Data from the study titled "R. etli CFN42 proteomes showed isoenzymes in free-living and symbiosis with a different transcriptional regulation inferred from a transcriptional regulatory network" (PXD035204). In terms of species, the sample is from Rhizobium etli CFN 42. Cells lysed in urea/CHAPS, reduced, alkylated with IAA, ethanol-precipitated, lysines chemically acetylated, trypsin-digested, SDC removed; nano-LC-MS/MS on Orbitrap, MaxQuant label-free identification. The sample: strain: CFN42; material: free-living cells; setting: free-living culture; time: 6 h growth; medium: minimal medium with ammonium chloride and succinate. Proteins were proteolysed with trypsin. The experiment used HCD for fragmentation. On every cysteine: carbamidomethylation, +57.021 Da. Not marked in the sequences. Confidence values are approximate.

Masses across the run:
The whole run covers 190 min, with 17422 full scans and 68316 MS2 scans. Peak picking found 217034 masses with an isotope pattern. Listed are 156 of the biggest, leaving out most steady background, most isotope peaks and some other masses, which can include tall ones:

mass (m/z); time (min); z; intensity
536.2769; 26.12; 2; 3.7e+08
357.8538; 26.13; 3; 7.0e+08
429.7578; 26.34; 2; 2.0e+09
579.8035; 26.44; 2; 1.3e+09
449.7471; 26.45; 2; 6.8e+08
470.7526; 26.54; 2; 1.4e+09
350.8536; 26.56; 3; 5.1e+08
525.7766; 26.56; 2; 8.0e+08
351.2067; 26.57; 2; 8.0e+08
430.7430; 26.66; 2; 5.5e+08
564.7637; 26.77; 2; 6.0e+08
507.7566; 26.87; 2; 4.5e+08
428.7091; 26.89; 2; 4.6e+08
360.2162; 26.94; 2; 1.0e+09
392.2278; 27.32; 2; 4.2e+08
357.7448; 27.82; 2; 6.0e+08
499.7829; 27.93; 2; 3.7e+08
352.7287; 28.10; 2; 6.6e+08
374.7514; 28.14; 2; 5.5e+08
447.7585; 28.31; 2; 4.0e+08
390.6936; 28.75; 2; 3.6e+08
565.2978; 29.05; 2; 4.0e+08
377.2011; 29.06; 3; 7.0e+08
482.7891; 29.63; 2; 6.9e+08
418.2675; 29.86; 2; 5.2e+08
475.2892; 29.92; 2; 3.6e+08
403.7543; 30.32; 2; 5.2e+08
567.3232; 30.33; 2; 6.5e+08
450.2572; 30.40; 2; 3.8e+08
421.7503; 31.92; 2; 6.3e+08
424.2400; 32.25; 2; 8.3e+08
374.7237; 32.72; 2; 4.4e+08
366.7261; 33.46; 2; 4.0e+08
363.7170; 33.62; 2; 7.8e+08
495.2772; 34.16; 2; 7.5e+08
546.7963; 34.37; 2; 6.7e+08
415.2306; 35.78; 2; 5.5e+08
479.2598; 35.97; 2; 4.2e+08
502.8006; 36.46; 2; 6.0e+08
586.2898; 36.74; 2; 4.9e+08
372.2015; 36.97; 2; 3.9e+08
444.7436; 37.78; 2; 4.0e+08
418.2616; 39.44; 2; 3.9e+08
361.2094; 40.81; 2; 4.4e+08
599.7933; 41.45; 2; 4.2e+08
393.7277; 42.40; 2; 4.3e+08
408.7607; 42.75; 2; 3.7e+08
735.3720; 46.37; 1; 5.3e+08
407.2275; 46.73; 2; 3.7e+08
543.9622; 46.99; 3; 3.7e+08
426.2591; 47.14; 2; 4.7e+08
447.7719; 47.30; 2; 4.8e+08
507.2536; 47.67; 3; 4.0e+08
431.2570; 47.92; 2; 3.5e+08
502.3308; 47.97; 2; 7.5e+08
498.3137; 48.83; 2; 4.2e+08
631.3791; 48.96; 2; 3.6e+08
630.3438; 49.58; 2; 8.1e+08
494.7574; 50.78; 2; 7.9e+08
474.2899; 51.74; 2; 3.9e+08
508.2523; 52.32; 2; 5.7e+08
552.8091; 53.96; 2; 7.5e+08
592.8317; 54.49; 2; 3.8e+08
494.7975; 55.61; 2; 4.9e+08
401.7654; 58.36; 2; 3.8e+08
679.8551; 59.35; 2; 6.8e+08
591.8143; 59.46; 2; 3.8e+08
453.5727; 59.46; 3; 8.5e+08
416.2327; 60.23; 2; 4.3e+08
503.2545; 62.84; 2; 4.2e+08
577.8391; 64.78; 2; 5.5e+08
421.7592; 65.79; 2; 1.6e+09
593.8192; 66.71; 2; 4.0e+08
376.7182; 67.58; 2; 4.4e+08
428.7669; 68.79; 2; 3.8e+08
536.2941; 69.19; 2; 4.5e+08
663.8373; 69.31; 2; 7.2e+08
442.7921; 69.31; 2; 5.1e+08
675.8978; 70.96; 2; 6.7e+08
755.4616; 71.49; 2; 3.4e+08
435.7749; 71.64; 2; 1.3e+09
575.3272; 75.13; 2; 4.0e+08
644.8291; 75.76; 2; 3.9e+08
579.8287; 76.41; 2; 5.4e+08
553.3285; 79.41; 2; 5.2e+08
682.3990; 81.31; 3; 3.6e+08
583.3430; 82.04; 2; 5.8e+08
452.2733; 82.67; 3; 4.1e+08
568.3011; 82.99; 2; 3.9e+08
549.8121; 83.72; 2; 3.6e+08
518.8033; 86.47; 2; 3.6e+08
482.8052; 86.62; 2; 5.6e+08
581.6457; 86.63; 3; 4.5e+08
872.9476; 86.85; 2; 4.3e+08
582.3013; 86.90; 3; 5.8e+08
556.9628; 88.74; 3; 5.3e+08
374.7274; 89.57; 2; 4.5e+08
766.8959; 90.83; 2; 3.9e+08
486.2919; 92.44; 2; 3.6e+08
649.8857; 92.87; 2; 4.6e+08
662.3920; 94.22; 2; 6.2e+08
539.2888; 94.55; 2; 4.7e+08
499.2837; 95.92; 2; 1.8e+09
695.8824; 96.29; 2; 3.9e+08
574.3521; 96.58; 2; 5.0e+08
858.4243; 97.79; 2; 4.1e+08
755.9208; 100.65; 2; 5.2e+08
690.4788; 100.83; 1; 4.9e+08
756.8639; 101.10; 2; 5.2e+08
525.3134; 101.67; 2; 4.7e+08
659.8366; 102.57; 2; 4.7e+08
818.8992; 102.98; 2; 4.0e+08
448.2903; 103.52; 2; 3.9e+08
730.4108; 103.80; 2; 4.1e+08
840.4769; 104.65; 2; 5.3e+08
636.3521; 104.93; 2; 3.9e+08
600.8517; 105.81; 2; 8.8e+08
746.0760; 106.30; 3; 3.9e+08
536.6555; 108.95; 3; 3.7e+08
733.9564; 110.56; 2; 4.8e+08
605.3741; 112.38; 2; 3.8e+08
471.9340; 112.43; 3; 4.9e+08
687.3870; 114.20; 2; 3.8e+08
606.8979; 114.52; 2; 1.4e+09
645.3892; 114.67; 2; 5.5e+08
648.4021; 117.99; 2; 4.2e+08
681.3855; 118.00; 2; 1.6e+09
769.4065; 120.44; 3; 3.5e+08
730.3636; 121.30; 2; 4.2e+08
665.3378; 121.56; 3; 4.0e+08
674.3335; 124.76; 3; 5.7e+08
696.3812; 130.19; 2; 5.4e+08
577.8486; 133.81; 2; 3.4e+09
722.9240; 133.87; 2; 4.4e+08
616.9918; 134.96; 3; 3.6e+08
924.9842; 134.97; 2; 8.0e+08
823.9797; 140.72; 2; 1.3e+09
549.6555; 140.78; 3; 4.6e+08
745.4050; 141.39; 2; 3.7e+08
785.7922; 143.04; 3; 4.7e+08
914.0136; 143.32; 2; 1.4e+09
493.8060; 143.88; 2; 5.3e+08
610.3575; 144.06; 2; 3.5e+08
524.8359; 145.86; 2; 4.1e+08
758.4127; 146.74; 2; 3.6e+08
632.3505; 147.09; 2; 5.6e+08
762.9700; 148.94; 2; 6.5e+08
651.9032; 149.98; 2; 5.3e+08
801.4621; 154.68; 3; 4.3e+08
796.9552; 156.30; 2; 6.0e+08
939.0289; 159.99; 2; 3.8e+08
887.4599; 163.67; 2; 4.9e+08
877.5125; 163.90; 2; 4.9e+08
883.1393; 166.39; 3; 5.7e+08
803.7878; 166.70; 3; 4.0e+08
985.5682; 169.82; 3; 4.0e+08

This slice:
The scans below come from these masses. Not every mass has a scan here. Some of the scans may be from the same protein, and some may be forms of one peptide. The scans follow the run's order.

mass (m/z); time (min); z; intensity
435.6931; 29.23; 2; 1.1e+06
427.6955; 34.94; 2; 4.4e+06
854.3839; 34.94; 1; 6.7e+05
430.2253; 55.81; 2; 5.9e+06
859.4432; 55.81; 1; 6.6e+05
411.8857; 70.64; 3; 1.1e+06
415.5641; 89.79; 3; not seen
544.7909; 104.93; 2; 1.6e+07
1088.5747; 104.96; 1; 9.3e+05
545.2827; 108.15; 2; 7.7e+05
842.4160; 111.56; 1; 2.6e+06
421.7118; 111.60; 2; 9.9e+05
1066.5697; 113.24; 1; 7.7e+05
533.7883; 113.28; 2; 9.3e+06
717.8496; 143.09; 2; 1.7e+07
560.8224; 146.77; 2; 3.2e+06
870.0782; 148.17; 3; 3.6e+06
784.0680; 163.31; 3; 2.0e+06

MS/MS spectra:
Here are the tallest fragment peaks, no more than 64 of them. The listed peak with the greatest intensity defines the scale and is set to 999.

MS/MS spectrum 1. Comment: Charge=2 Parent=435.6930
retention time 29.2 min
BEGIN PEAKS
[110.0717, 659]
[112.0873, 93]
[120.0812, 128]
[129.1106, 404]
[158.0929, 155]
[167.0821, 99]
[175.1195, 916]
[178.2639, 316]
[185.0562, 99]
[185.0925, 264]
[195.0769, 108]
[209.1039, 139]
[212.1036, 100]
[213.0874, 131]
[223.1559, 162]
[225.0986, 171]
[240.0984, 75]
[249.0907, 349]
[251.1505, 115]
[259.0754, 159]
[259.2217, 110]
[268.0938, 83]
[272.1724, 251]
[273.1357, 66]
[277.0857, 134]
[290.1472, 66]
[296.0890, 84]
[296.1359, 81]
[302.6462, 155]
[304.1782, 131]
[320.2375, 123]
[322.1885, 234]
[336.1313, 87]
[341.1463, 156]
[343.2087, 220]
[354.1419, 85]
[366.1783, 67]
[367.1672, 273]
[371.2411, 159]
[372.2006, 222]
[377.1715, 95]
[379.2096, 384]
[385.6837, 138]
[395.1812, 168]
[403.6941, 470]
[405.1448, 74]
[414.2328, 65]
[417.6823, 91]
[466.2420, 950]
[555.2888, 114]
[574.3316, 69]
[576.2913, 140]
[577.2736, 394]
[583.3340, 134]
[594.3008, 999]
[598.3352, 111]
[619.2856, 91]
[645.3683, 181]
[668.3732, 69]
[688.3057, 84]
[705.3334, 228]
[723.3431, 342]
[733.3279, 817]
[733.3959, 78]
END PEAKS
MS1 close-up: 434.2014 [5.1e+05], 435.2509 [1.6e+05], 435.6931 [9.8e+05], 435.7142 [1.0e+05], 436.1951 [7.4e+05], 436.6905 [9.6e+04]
Best match: M[Oxidation]EQSGFR (99%)
Source protein: Hypothetical conserved protein (RHE_CH02430, Q2K7H8)
Assigned peaks: 112.0873 imm. R-NH3, 120.0812 imm. F, 158.0929 y1-NH3, 175.1195 y1, 213.0874 b2-CH4SO, 249.0907 a2, 259.0754 b2-H2O, 277.0857 b2, 304.1782 y2-H2O, 322.1885 y2, 341.1463 b3-CH4SO, 379.2096 y3, 403.6941 parent-CH4SO++, 405.1448 b3, 466.2420 y4, 576.2913 y5-H2O, 577.2736 y5-NH3, 594.3008 y5, 705.3334 y6-H2O, 723.3431 y6

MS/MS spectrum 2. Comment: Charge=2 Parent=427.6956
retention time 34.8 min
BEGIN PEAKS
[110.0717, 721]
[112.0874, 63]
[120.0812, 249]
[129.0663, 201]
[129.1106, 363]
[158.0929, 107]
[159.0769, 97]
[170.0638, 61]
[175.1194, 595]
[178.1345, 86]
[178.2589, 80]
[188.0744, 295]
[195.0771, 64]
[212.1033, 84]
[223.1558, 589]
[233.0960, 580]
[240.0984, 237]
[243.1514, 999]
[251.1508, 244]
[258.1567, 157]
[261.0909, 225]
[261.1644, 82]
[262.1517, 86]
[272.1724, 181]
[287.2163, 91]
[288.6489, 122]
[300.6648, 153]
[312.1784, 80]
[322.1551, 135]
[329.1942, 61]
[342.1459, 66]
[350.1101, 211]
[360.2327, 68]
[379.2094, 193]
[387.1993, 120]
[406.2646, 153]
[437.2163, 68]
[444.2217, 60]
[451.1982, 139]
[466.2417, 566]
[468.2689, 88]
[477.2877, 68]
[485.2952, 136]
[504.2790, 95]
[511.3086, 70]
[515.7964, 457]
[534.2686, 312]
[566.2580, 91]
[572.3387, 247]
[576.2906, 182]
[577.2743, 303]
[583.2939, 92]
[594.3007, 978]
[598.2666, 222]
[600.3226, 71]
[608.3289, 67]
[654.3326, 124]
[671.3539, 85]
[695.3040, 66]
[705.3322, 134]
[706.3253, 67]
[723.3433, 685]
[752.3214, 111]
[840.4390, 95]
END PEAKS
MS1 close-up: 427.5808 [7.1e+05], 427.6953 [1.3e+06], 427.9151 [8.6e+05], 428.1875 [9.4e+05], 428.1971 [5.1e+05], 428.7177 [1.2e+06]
Against scan 1, this peptide measures about 15.99 Da lighter. Recurring here: scan 1's y1, y3, y4, y5 and y6. Moved by the same mass: scan 1's b2 to 261.0909.
Best match: MEQSGFR (98%)
Source protein: Hypothetical conserved protein (RHE_CH02430, Q2K7H8)
Assigned peaks: 112.0874 imm. R-NH3, 120.0812 imm. F, 158.0929 y1-NH3, 175.1194 y1, 233.0960 a2, 261.0909 b2, 288.6489 y5-H2O++, 379.2094 y3, 466.2417 y4, 576.2906 y5-H2O, 577.2743 y5-NH3, 594.3007 y5, 705.3322 y6-H2O, 723.3433 y6

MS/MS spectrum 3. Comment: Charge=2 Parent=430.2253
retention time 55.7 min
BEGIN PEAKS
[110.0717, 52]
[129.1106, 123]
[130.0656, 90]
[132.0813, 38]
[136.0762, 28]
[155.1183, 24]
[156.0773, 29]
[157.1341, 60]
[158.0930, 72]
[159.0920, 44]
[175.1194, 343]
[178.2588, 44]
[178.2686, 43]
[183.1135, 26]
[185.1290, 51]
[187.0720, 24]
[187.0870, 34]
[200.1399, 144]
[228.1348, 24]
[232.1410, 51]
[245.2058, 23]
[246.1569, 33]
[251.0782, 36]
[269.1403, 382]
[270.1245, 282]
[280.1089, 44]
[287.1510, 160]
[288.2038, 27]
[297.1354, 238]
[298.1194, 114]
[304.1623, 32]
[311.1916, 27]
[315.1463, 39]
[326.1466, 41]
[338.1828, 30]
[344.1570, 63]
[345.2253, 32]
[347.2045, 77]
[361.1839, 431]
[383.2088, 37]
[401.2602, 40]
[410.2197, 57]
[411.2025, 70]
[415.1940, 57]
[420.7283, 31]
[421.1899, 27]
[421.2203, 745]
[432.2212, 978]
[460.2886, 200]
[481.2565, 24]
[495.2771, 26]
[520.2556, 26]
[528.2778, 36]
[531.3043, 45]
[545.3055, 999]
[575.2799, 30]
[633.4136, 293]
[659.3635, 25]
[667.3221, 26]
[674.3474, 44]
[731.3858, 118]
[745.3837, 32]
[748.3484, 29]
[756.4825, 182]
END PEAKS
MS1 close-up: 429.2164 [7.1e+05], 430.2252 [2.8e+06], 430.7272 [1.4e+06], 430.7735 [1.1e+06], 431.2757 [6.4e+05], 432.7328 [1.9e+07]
Best match: QWLAGER (99%)
Source protein: Glutathione S-transferase protein (gstch2, Q2KDF5)
Assigned peaks: 157.1341 int. LA-CO, 158.0930 y1-NH3, 159.0920 imm. W, 175.1194 y1, 185.1290 int. LA, 187.0720 int. GE, 287.1510 a2, 297.1354 b2-H2O, 298.1194 b2-NH3, 304.1623 y2, 315.1463 b2, 344.1570 y3-NH3, 361.1839 y3, 410.2197 b3-H2O, 411.2025 b3-NH3, 415.1940 y4-NH3, 421.2203 parent-H2O++, 432.2212 y4, 481.2565 b4-H2O, 528.2778 y5-NH3, 545.3055 y5, 667.3221 b6-H2O, 731.3858 y6

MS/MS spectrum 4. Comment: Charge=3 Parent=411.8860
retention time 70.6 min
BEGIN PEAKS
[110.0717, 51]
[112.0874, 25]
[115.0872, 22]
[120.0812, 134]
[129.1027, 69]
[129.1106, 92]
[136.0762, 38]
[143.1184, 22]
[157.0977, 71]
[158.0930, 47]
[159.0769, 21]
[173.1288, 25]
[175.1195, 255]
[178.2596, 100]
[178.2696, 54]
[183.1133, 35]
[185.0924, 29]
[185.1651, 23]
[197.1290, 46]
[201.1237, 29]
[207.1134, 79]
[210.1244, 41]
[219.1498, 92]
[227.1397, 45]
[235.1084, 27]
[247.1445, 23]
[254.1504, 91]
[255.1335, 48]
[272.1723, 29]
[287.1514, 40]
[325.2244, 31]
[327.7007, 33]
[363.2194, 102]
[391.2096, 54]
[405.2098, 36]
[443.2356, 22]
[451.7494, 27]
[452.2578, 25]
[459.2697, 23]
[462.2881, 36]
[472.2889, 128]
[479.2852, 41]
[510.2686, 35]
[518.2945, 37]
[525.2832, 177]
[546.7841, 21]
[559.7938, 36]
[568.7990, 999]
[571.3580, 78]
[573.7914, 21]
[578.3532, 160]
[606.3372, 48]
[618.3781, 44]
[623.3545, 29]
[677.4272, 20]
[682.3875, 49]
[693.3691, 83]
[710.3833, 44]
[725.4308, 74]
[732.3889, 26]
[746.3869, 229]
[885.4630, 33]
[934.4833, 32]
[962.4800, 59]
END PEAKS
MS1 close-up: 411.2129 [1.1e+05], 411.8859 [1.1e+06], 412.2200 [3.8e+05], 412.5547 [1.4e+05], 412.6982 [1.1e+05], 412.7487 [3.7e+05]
Best match: PSFRPMLTER (99%)
Source protein: Glutathione S-transferase protein (gstch2, Q2KDF5)
Assigned peaks: 112.0874 imm. R-NH3, 120.0812 imm. F, 157.0977 a2, 158.0930 y1-NH3, 175.1195 y1, 185.0924 b2, 207.1134 int. SF-CO, 235.1084 int. SF, 391.2096 int. SFR, 405.2098 y3, 443.2356 y7-NH3++, 451.7494 y7++, 518.2945 y4, 525.2832 y8++, 559.7938 y9-H2O++, 568.7990 y9++, 746.3869 y6, 885.4630 y7-NH3

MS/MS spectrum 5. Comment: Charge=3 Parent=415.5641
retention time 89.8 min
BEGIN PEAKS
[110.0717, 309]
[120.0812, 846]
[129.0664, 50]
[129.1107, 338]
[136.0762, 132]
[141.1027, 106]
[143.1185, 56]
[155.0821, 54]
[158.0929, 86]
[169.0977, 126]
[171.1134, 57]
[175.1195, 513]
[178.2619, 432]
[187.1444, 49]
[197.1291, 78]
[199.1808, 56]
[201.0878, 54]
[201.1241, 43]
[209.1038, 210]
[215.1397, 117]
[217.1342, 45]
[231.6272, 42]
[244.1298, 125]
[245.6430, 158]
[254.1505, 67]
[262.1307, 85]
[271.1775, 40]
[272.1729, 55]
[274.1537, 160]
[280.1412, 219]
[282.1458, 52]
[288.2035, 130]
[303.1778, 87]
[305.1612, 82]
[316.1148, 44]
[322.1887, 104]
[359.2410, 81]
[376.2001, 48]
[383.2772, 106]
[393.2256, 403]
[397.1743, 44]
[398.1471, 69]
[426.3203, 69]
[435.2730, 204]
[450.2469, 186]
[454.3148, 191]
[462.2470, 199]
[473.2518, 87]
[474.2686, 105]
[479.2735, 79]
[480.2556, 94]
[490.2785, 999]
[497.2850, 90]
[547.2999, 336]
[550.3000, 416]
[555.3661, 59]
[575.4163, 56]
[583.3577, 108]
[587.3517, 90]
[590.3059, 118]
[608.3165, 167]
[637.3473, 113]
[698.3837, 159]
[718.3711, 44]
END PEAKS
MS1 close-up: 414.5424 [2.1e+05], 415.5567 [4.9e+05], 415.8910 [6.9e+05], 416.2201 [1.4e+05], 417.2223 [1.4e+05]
Best match: RLLAEDPFQR (99%)
Source protein: Glutathione S-transferase protein (gstch2, Q2KDF5)
Assigned peaks: 120.0812 imm. F, 158.0929 y1-NH3, 175.1195 y1, 274.1537 y4++, 303.1778 y2, 316.1148 int. AED, 383.2772 b3, 426.3203 a4, 450.2469 y3, 454.3148 b4, 547.2999 y4, 555.3661 a5, 583.3577 b5, 698.3837 b6

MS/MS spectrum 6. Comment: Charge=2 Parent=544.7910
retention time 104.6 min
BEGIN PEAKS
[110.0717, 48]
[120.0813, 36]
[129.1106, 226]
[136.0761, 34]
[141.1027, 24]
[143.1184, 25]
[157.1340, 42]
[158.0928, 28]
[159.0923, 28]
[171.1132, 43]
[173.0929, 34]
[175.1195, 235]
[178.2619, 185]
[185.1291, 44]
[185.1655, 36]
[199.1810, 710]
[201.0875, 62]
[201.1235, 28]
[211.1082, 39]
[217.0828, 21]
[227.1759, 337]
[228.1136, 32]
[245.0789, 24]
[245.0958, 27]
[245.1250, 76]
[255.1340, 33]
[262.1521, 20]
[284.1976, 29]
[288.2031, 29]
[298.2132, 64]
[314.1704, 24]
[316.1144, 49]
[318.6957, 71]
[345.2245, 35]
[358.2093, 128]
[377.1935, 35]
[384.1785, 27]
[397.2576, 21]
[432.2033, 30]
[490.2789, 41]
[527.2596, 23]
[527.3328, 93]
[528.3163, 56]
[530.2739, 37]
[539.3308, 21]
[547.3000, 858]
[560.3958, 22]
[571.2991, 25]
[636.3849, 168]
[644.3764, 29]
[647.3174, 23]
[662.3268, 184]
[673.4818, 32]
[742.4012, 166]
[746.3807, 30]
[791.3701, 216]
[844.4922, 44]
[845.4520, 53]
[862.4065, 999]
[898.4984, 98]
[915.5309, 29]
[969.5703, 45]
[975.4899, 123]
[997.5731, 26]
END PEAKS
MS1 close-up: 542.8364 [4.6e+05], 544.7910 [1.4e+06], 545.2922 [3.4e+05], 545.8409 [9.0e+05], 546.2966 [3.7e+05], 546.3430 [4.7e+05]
Relative to scan 5, the neutral mass is about 156.10 Da lighter. Shared peaks include that scan's y1 and y4. Shifted by that mass: scan 5's b3 to 227.1759 (b2 here), b4 to 298.2132 (b3 here).
Best match: LLAEDPFQR (99%)
Source protein: Glutathione S-transferase protein (gstch2, Q2KDF5)
Assigned peaks: 120.0813 imm. F, 157.1340 int. LA-CO, 158.0928 y1-NH3, 173.0929 int. AE-CO, 175.1195 y1, 185.1291 int. LA, 199.1810 a2, 201.0875 int. AE, 217.0828 int. ED-CO, 227.1759 b2, 245.0789 int. ED, 298.2132 b3, 314.1704 int. LAE, 316.1144 int. AED, 530.2739 y4-NH3, 547.3000 y4, 662.3268 y5, 791.3701 y6, 862.4065 y7, 975.4899 y8

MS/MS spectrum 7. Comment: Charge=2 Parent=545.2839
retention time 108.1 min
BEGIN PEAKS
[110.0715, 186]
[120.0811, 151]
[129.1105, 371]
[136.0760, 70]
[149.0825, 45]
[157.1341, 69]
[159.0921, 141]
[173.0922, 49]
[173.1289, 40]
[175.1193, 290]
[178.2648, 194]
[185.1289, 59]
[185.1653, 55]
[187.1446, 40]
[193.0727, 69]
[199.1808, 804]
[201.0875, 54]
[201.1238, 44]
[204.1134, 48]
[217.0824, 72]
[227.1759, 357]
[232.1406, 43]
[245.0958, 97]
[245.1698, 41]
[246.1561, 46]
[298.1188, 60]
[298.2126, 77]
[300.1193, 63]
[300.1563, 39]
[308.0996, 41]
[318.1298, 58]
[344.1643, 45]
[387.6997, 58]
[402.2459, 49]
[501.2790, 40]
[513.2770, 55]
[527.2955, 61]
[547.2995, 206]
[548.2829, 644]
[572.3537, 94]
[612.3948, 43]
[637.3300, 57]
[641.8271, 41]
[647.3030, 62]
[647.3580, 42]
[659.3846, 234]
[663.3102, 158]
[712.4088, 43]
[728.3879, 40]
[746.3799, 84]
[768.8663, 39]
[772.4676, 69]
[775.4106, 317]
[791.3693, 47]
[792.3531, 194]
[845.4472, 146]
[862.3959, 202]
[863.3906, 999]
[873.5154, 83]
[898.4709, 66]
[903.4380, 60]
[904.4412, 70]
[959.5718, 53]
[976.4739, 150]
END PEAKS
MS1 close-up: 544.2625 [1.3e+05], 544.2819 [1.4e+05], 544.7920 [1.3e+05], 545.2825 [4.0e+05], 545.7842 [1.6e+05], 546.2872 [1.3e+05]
Compared with scan 6, this peptide measures about 0.99 Da heavier. Shared peaks include that scan's b2, b3 and y1. Moved by the same mass: scan 6's y4 to 548.2829, y5 to 663.3102, y6 to 792.3531, y7 to 863.3906, y8 to 976.4739.
Best match: LLAEDPFQ[Deamidated]R (95%)
Source protein: Glutathione S-transferase protein (gstch2, Q2KDF5)
Assigned peaks: 120.0811 imm. F, 157.1341 int. LA-CO, 173.0922 int. AE-CO, 175.1193 y1, 185.1289 int. LA, 199.1808 a2, 201.0875 int. AE, 227.1759 b2, 298.2126 b3, 548.2829 y4, 663.3102 y5, 792.3531 y6, 863.3906 y7, 976.4739 y8

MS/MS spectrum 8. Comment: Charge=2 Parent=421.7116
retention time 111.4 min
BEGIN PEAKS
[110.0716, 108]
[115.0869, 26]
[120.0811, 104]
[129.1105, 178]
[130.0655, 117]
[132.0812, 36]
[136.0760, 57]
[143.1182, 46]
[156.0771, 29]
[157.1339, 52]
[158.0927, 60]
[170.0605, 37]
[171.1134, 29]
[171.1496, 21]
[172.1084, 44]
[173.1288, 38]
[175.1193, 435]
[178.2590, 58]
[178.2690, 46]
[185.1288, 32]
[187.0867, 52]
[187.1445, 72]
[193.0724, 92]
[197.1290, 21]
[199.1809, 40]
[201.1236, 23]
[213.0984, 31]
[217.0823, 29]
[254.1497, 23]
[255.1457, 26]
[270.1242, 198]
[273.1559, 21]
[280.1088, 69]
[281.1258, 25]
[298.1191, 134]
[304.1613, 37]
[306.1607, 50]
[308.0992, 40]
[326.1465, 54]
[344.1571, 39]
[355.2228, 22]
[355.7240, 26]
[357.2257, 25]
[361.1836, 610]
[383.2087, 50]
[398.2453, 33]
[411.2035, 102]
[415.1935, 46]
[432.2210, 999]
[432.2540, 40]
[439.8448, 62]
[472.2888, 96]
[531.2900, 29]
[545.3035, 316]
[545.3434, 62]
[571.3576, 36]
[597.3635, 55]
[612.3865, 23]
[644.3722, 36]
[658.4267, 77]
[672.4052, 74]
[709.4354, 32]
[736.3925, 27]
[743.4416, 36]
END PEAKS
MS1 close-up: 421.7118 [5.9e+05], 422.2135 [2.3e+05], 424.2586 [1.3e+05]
Compared with scan 3, this peptide measures about 17.03 Da lighter. Shared peaks include that scan's y1, y2, y3, y4 and y5. Shifted by that mass: that scan's b2 to 298.1191.
Best match: [Gln->pyro-Glu]-QWLAGER (99%)
Source protein: Glutathione S-transferase protein (gstch2, Q2KDF5)
Assigned peaks: 157.1339 int. LA-CO, 158.0927 y1-NH3, 175.1193 y1, 185.1288 int. LA, 270.1242 a2, 273.1559 y5++, 280.1088 b2-H2O, 298.1191 b2, 304.1613 y2, 344.1571 y3-NH3, 361.1836 y3, 383.2087 a3, 411.2035 b3, 415.1935 y4-NH3, 432.2210 y4, 545.3035 y5

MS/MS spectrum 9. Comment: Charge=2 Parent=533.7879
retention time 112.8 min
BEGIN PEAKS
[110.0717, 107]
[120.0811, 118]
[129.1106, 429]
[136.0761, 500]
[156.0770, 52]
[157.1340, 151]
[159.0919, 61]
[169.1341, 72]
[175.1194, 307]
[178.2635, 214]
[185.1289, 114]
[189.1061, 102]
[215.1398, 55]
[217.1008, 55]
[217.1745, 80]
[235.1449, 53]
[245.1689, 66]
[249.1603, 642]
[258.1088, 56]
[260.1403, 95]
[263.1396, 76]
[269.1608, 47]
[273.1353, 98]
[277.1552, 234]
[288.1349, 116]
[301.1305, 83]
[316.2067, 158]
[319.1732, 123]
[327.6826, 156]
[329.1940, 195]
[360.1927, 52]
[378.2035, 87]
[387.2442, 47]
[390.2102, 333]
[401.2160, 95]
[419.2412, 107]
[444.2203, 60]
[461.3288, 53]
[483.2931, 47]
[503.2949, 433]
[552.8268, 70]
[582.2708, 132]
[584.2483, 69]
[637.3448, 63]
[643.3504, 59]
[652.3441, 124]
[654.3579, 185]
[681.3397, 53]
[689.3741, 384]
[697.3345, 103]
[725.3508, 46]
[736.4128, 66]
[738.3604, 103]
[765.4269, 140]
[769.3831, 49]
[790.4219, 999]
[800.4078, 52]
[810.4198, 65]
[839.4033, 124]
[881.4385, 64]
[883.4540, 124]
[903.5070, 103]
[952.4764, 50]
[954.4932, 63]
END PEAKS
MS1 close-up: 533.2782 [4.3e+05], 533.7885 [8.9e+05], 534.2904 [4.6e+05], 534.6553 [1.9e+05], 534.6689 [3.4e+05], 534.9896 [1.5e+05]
Best match: YLTWLAGSR (99%)
Source protein: Glutathione S-transferase protein (gstch2, Q2KDF5)
Assigned peaks: 136.0761 imm. Y, 157.1340 int. LA-CO, 159.0919 imm. W, 175.1194 y1, 185.1289 int. LA, 215.1398 int. LT, 249.1603 a2, 260.1403 int. TW-CO, 277.1552 b2, 288.1349 int. TW, 319.1732 y3, 360.1927 b3-H2O, 378.2035 b3, 390.2102 y4, 401.2160 int. LTW, 503.2949 y5, 689.3741 y6, 790.4219 y7, 903.5070 y8

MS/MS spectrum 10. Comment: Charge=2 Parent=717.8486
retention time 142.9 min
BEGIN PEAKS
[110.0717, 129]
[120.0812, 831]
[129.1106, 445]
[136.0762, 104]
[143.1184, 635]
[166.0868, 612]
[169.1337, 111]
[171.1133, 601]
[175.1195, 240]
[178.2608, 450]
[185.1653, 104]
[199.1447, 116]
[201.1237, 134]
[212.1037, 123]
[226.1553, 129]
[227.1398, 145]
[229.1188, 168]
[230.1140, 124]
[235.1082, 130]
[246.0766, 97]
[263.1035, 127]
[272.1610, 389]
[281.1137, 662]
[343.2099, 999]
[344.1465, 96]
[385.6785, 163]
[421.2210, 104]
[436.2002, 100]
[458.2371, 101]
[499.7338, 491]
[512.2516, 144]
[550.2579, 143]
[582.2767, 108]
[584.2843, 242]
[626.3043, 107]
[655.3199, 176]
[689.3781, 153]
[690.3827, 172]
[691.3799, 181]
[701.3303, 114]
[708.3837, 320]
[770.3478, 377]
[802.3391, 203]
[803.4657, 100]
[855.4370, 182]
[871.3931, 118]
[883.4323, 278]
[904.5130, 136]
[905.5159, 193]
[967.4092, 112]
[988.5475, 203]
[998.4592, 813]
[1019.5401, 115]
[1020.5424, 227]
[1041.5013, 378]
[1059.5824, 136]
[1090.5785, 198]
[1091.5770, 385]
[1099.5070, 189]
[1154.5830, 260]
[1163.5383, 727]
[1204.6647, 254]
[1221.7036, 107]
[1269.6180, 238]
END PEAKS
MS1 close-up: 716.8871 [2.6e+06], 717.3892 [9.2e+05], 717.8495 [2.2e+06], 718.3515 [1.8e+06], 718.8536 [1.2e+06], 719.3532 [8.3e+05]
Best match: GLTPVSHYADLDF (99%)
Source protein: Glutathione S-transferase protein (gstch2, Q2KDF5)
Assigned peaks: 110.0717 imm. H, 120.0812 imm. F, 136.0762 imm. Y, 143.1184 a2, 166.0868 y1, 171.1133 b2, 263.1035 y2-H2O, 272.1610 b3, 281.1137 y2, 344.1465 int. DLD, 421.2210 int. PVSH, 512.2516 b10-H2O++, 582.2767 y10++, 584.2843 int. PVSHY, 626.3043 b12-H2O++, 655.3199 int. PVSHYA, 855.4370 b8, 967.4092 y8, 1041.5013 b10, 1154.5830 b11, 1163.5383 y10, 1269.6180 b12

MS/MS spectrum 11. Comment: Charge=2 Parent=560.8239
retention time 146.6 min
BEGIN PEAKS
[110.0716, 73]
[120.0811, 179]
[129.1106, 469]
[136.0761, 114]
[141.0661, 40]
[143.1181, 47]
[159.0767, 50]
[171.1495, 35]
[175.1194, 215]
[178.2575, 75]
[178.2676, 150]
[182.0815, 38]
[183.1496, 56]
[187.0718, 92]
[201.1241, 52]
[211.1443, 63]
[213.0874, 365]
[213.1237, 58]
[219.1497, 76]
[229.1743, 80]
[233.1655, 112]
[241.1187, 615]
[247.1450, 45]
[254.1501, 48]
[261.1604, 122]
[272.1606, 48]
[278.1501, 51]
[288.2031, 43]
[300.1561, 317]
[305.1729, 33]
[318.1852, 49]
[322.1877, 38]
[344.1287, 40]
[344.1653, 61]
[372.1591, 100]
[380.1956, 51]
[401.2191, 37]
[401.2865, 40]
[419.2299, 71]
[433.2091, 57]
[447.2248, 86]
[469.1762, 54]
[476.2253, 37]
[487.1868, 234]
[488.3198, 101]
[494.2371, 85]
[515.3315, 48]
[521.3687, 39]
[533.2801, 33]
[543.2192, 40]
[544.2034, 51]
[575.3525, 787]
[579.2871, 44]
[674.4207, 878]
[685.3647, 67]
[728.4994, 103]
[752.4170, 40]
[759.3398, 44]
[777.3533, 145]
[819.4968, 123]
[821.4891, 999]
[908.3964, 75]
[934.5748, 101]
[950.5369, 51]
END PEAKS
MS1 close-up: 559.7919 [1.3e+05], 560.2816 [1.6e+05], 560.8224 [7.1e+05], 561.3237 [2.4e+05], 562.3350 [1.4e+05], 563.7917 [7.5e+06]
Best match: ADIFVSSLLR (99%)
Source protein: Hypothetical conserved protein (RHE_CH01255, Q2KAS6)
Assigned peaks: 120.0811 imm. F, 159.0767 a2, 175.1194 y1, 187.0718 b2, 201.1241 int. SL, 219.1497 int. FV-CO, 233.1655 int. IF-CO, 247.1450 int. FV, 261.1604 int. IF, 272.1606 a3, 288.2031 y2, 300.1561 b3, 401.2865 y3, 419.2299 a4, 447.2248 b4, 488.3198 y4, 575.3525 y5, 674.4207 y6, 821.4891 y7, 934.5748 y8

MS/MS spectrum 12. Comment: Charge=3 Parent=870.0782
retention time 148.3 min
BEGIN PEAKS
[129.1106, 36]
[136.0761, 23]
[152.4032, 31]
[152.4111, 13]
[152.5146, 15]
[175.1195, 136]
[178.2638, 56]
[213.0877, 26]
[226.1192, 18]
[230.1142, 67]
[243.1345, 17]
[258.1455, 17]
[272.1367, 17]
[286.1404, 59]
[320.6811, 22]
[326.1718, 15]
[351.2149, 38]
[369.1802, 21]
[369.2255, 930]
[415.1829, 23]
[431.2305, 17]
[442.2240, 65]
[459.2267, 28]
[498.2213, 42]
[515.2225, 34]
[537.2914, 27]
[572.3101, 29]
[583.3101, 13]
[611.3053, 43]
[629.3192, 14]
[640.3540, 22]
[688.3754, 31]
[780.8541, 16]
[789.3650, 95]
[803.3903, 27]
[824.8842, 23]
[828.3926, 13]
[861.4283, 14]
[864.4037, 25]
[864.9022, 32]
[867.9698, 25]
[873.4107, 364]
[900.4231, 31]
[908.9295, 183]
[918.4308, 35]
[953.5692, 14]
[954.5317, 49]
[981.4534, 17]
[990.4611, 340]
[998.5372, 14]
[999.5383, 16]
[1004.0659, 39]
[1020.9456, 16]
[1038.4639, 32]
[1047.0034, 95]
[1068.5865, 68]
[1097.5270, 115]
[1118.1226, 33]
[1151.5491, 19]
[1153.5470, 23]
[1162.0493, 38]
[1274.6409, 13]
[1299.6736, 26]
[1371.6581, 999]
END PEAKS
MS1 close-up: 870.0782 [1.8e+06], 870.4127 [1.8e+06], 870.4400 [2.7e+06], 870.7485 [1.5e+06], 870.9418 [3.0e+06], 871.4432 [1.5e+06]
Best match: DGLETLYAPAPQTAFDDDEIRDR (99%)
Source protein: Hypothetical conserved protein (RHE_CH01255, Q2KAS6)
Assigned peaks: 136.0761 imm. Y, 175.1195 y1, 258.1455 a3, 272.1367 y2-H2O, 286.1404 b3, 415.1829 b4, 498.2213 b5-H2O, 611.3053 b6-H2O, 629.3192 b6, 688.3754 y5, 780.8541 y13-NH3++, 789.3650 y13++, 824.8842 y14++, 864.4037 parent-NH3+++, 864.9022 y15-NH3++, 873.4107 y15++, 900.4231 y7-H2O, 908.9295 y16++, 918.4308 y7, 981.4534 y17-H2O++, 990.4611 y17++, 1047.0034 y18++, 1097.5270 y19++, 1162.0493 y20++

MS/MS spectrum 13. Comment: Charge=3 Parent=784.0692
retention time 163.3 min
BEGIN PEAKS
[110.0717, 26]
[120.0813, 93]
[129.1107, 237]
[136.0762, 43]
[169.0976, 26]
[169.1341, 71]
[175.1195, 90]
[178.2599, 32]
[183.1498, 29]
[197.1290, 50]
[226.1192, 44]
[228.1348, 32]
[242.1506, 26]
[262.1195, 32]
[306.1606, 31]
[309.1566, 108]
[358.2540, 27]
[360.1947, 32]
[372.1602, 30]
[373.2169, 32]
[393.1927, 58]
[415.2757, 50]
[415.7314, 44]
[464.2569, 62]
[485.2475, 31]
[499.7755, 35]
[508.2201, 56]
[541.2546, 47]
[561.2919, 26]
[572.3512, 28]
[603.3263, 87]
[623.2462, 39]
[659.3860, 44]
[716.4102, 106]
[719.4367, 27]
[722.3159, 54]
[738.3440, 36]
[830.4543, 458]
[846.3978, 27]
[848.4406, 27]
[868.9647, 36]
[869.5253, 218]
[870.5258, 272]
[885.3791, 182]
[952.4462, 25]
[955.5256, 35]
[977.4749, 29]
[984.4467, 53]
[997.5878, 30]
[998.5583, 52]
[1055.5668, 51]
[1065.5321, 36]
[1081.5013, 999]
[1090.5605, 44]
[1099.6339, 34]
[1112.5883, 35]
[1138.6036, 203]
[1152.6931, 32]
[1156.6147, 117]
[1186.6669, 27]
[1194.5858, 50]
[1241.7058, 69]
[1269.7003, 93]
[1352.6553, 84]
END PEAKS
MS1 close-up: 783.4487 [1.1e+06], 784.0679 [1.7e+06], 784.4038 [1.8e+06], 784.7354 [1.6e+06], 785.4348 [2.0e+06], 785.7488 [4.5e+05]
Best match: RDFLALNPAGTLPVYVDDSMR (99%)
Source protein: Glutathione S-transferase protein (gstch2, Q2KDF5)
Assigned peaks: 120.0813 imm. F, 136.0762 imm. Y, 169.0976 int. PA, 169.1341 int. PV-CO, 175.1195 y1, 197.1290 int. PV, 226.1192 int. PAG, 228.1348 int. LN, 306.1606 y2, 360.1947 int. PVY, 393.1927 y3, 415.7314 b7++, 464.2569 b8++, 499.7755 b9++, 508.2201 y4, 541.2546 y9++, 603.3263 b5, 623.2462 y5, 716.4102 b6, 722.3159 y6, 830.4543 b7, 885.3791 y7, 984.4467 y8, 1055.5668 b10, 1081.5013 y9, 1138.6036 b11-H2O, 1156.6147 b11, 1194.5858 y10, 1241.7058 a12, 1269.7003 b12, 1352.6553 y12

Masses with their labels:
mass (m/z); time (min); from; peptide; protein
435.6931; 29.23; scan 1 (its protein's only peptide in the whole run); M[Oxidation]EQSGFR; Hypothetical conserved protein (Q2K7H8) (rests on one peptide)
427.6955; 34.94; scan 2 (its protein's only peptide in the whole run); MEQSGFR; Hypothetical conserved protein (Q2K7H8) (rests on one peptide)
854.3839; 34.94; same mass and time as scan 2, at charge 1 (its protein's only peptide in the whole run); MEQSGFR; Hypothetical conserved protein (Q2K7H8) (rests on one peptide)
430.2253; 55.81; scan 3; QWLAGER; gstch2
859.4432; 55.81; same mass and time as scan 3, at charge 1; QWLAGER; gstch2
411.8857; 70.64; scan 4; PSFRPMLTER; gstch2
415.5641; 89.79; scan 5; RLLAEDPFQR; gstch2
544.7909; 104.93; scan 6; LLAEDPFQR; gstch2
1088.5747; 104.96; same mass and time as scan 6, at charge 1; LLAEDPFQR; gstch2
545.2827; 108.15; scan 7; LLAEDPFQ[Deamidated]R; gstch2
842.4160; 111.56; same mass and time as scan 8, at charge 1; [Gln->pyro-Glu]-QWLAGER; gstch2
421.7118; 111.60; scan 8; [Gln->pyro-Glu]-QWLAGER; gstch2
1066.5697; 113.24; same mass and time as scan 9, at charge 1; YLTWLAGSR; gstch2
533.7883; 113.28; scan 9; YLTWLAGSR; gstch2
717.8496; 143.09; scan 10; GLTPVSHYADLDF; gstch2
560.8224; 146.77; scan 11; ADIFVSSLLR; Hypothetical conserved protein (Q2KAS6)
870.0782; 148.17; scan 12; DGLETLYAPAPQTAFDDDEIRDR; Hypothetical conserved protein (Q2KAS6)
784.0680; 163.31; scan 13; RDFLALNPAGTLPVYVDDSMR; gstch2

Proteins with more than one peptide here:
- Scans 3, 4, 5, 6, 7, 8, 9, 10 and 13: 7 peptides of Glutathione S-transferase protein (gstch2, Q2KDF5). These scans cover residues 39-59, 83-92, 151-166, 206-215 and 218-230 of its 230 residues.
- Scans 11 and 12: 2 peptides of Hypothetical conserved protein (RHE_CH01255, Q2KAS6). These scans cover residues 5-14 and 44-66 of its 114 residues.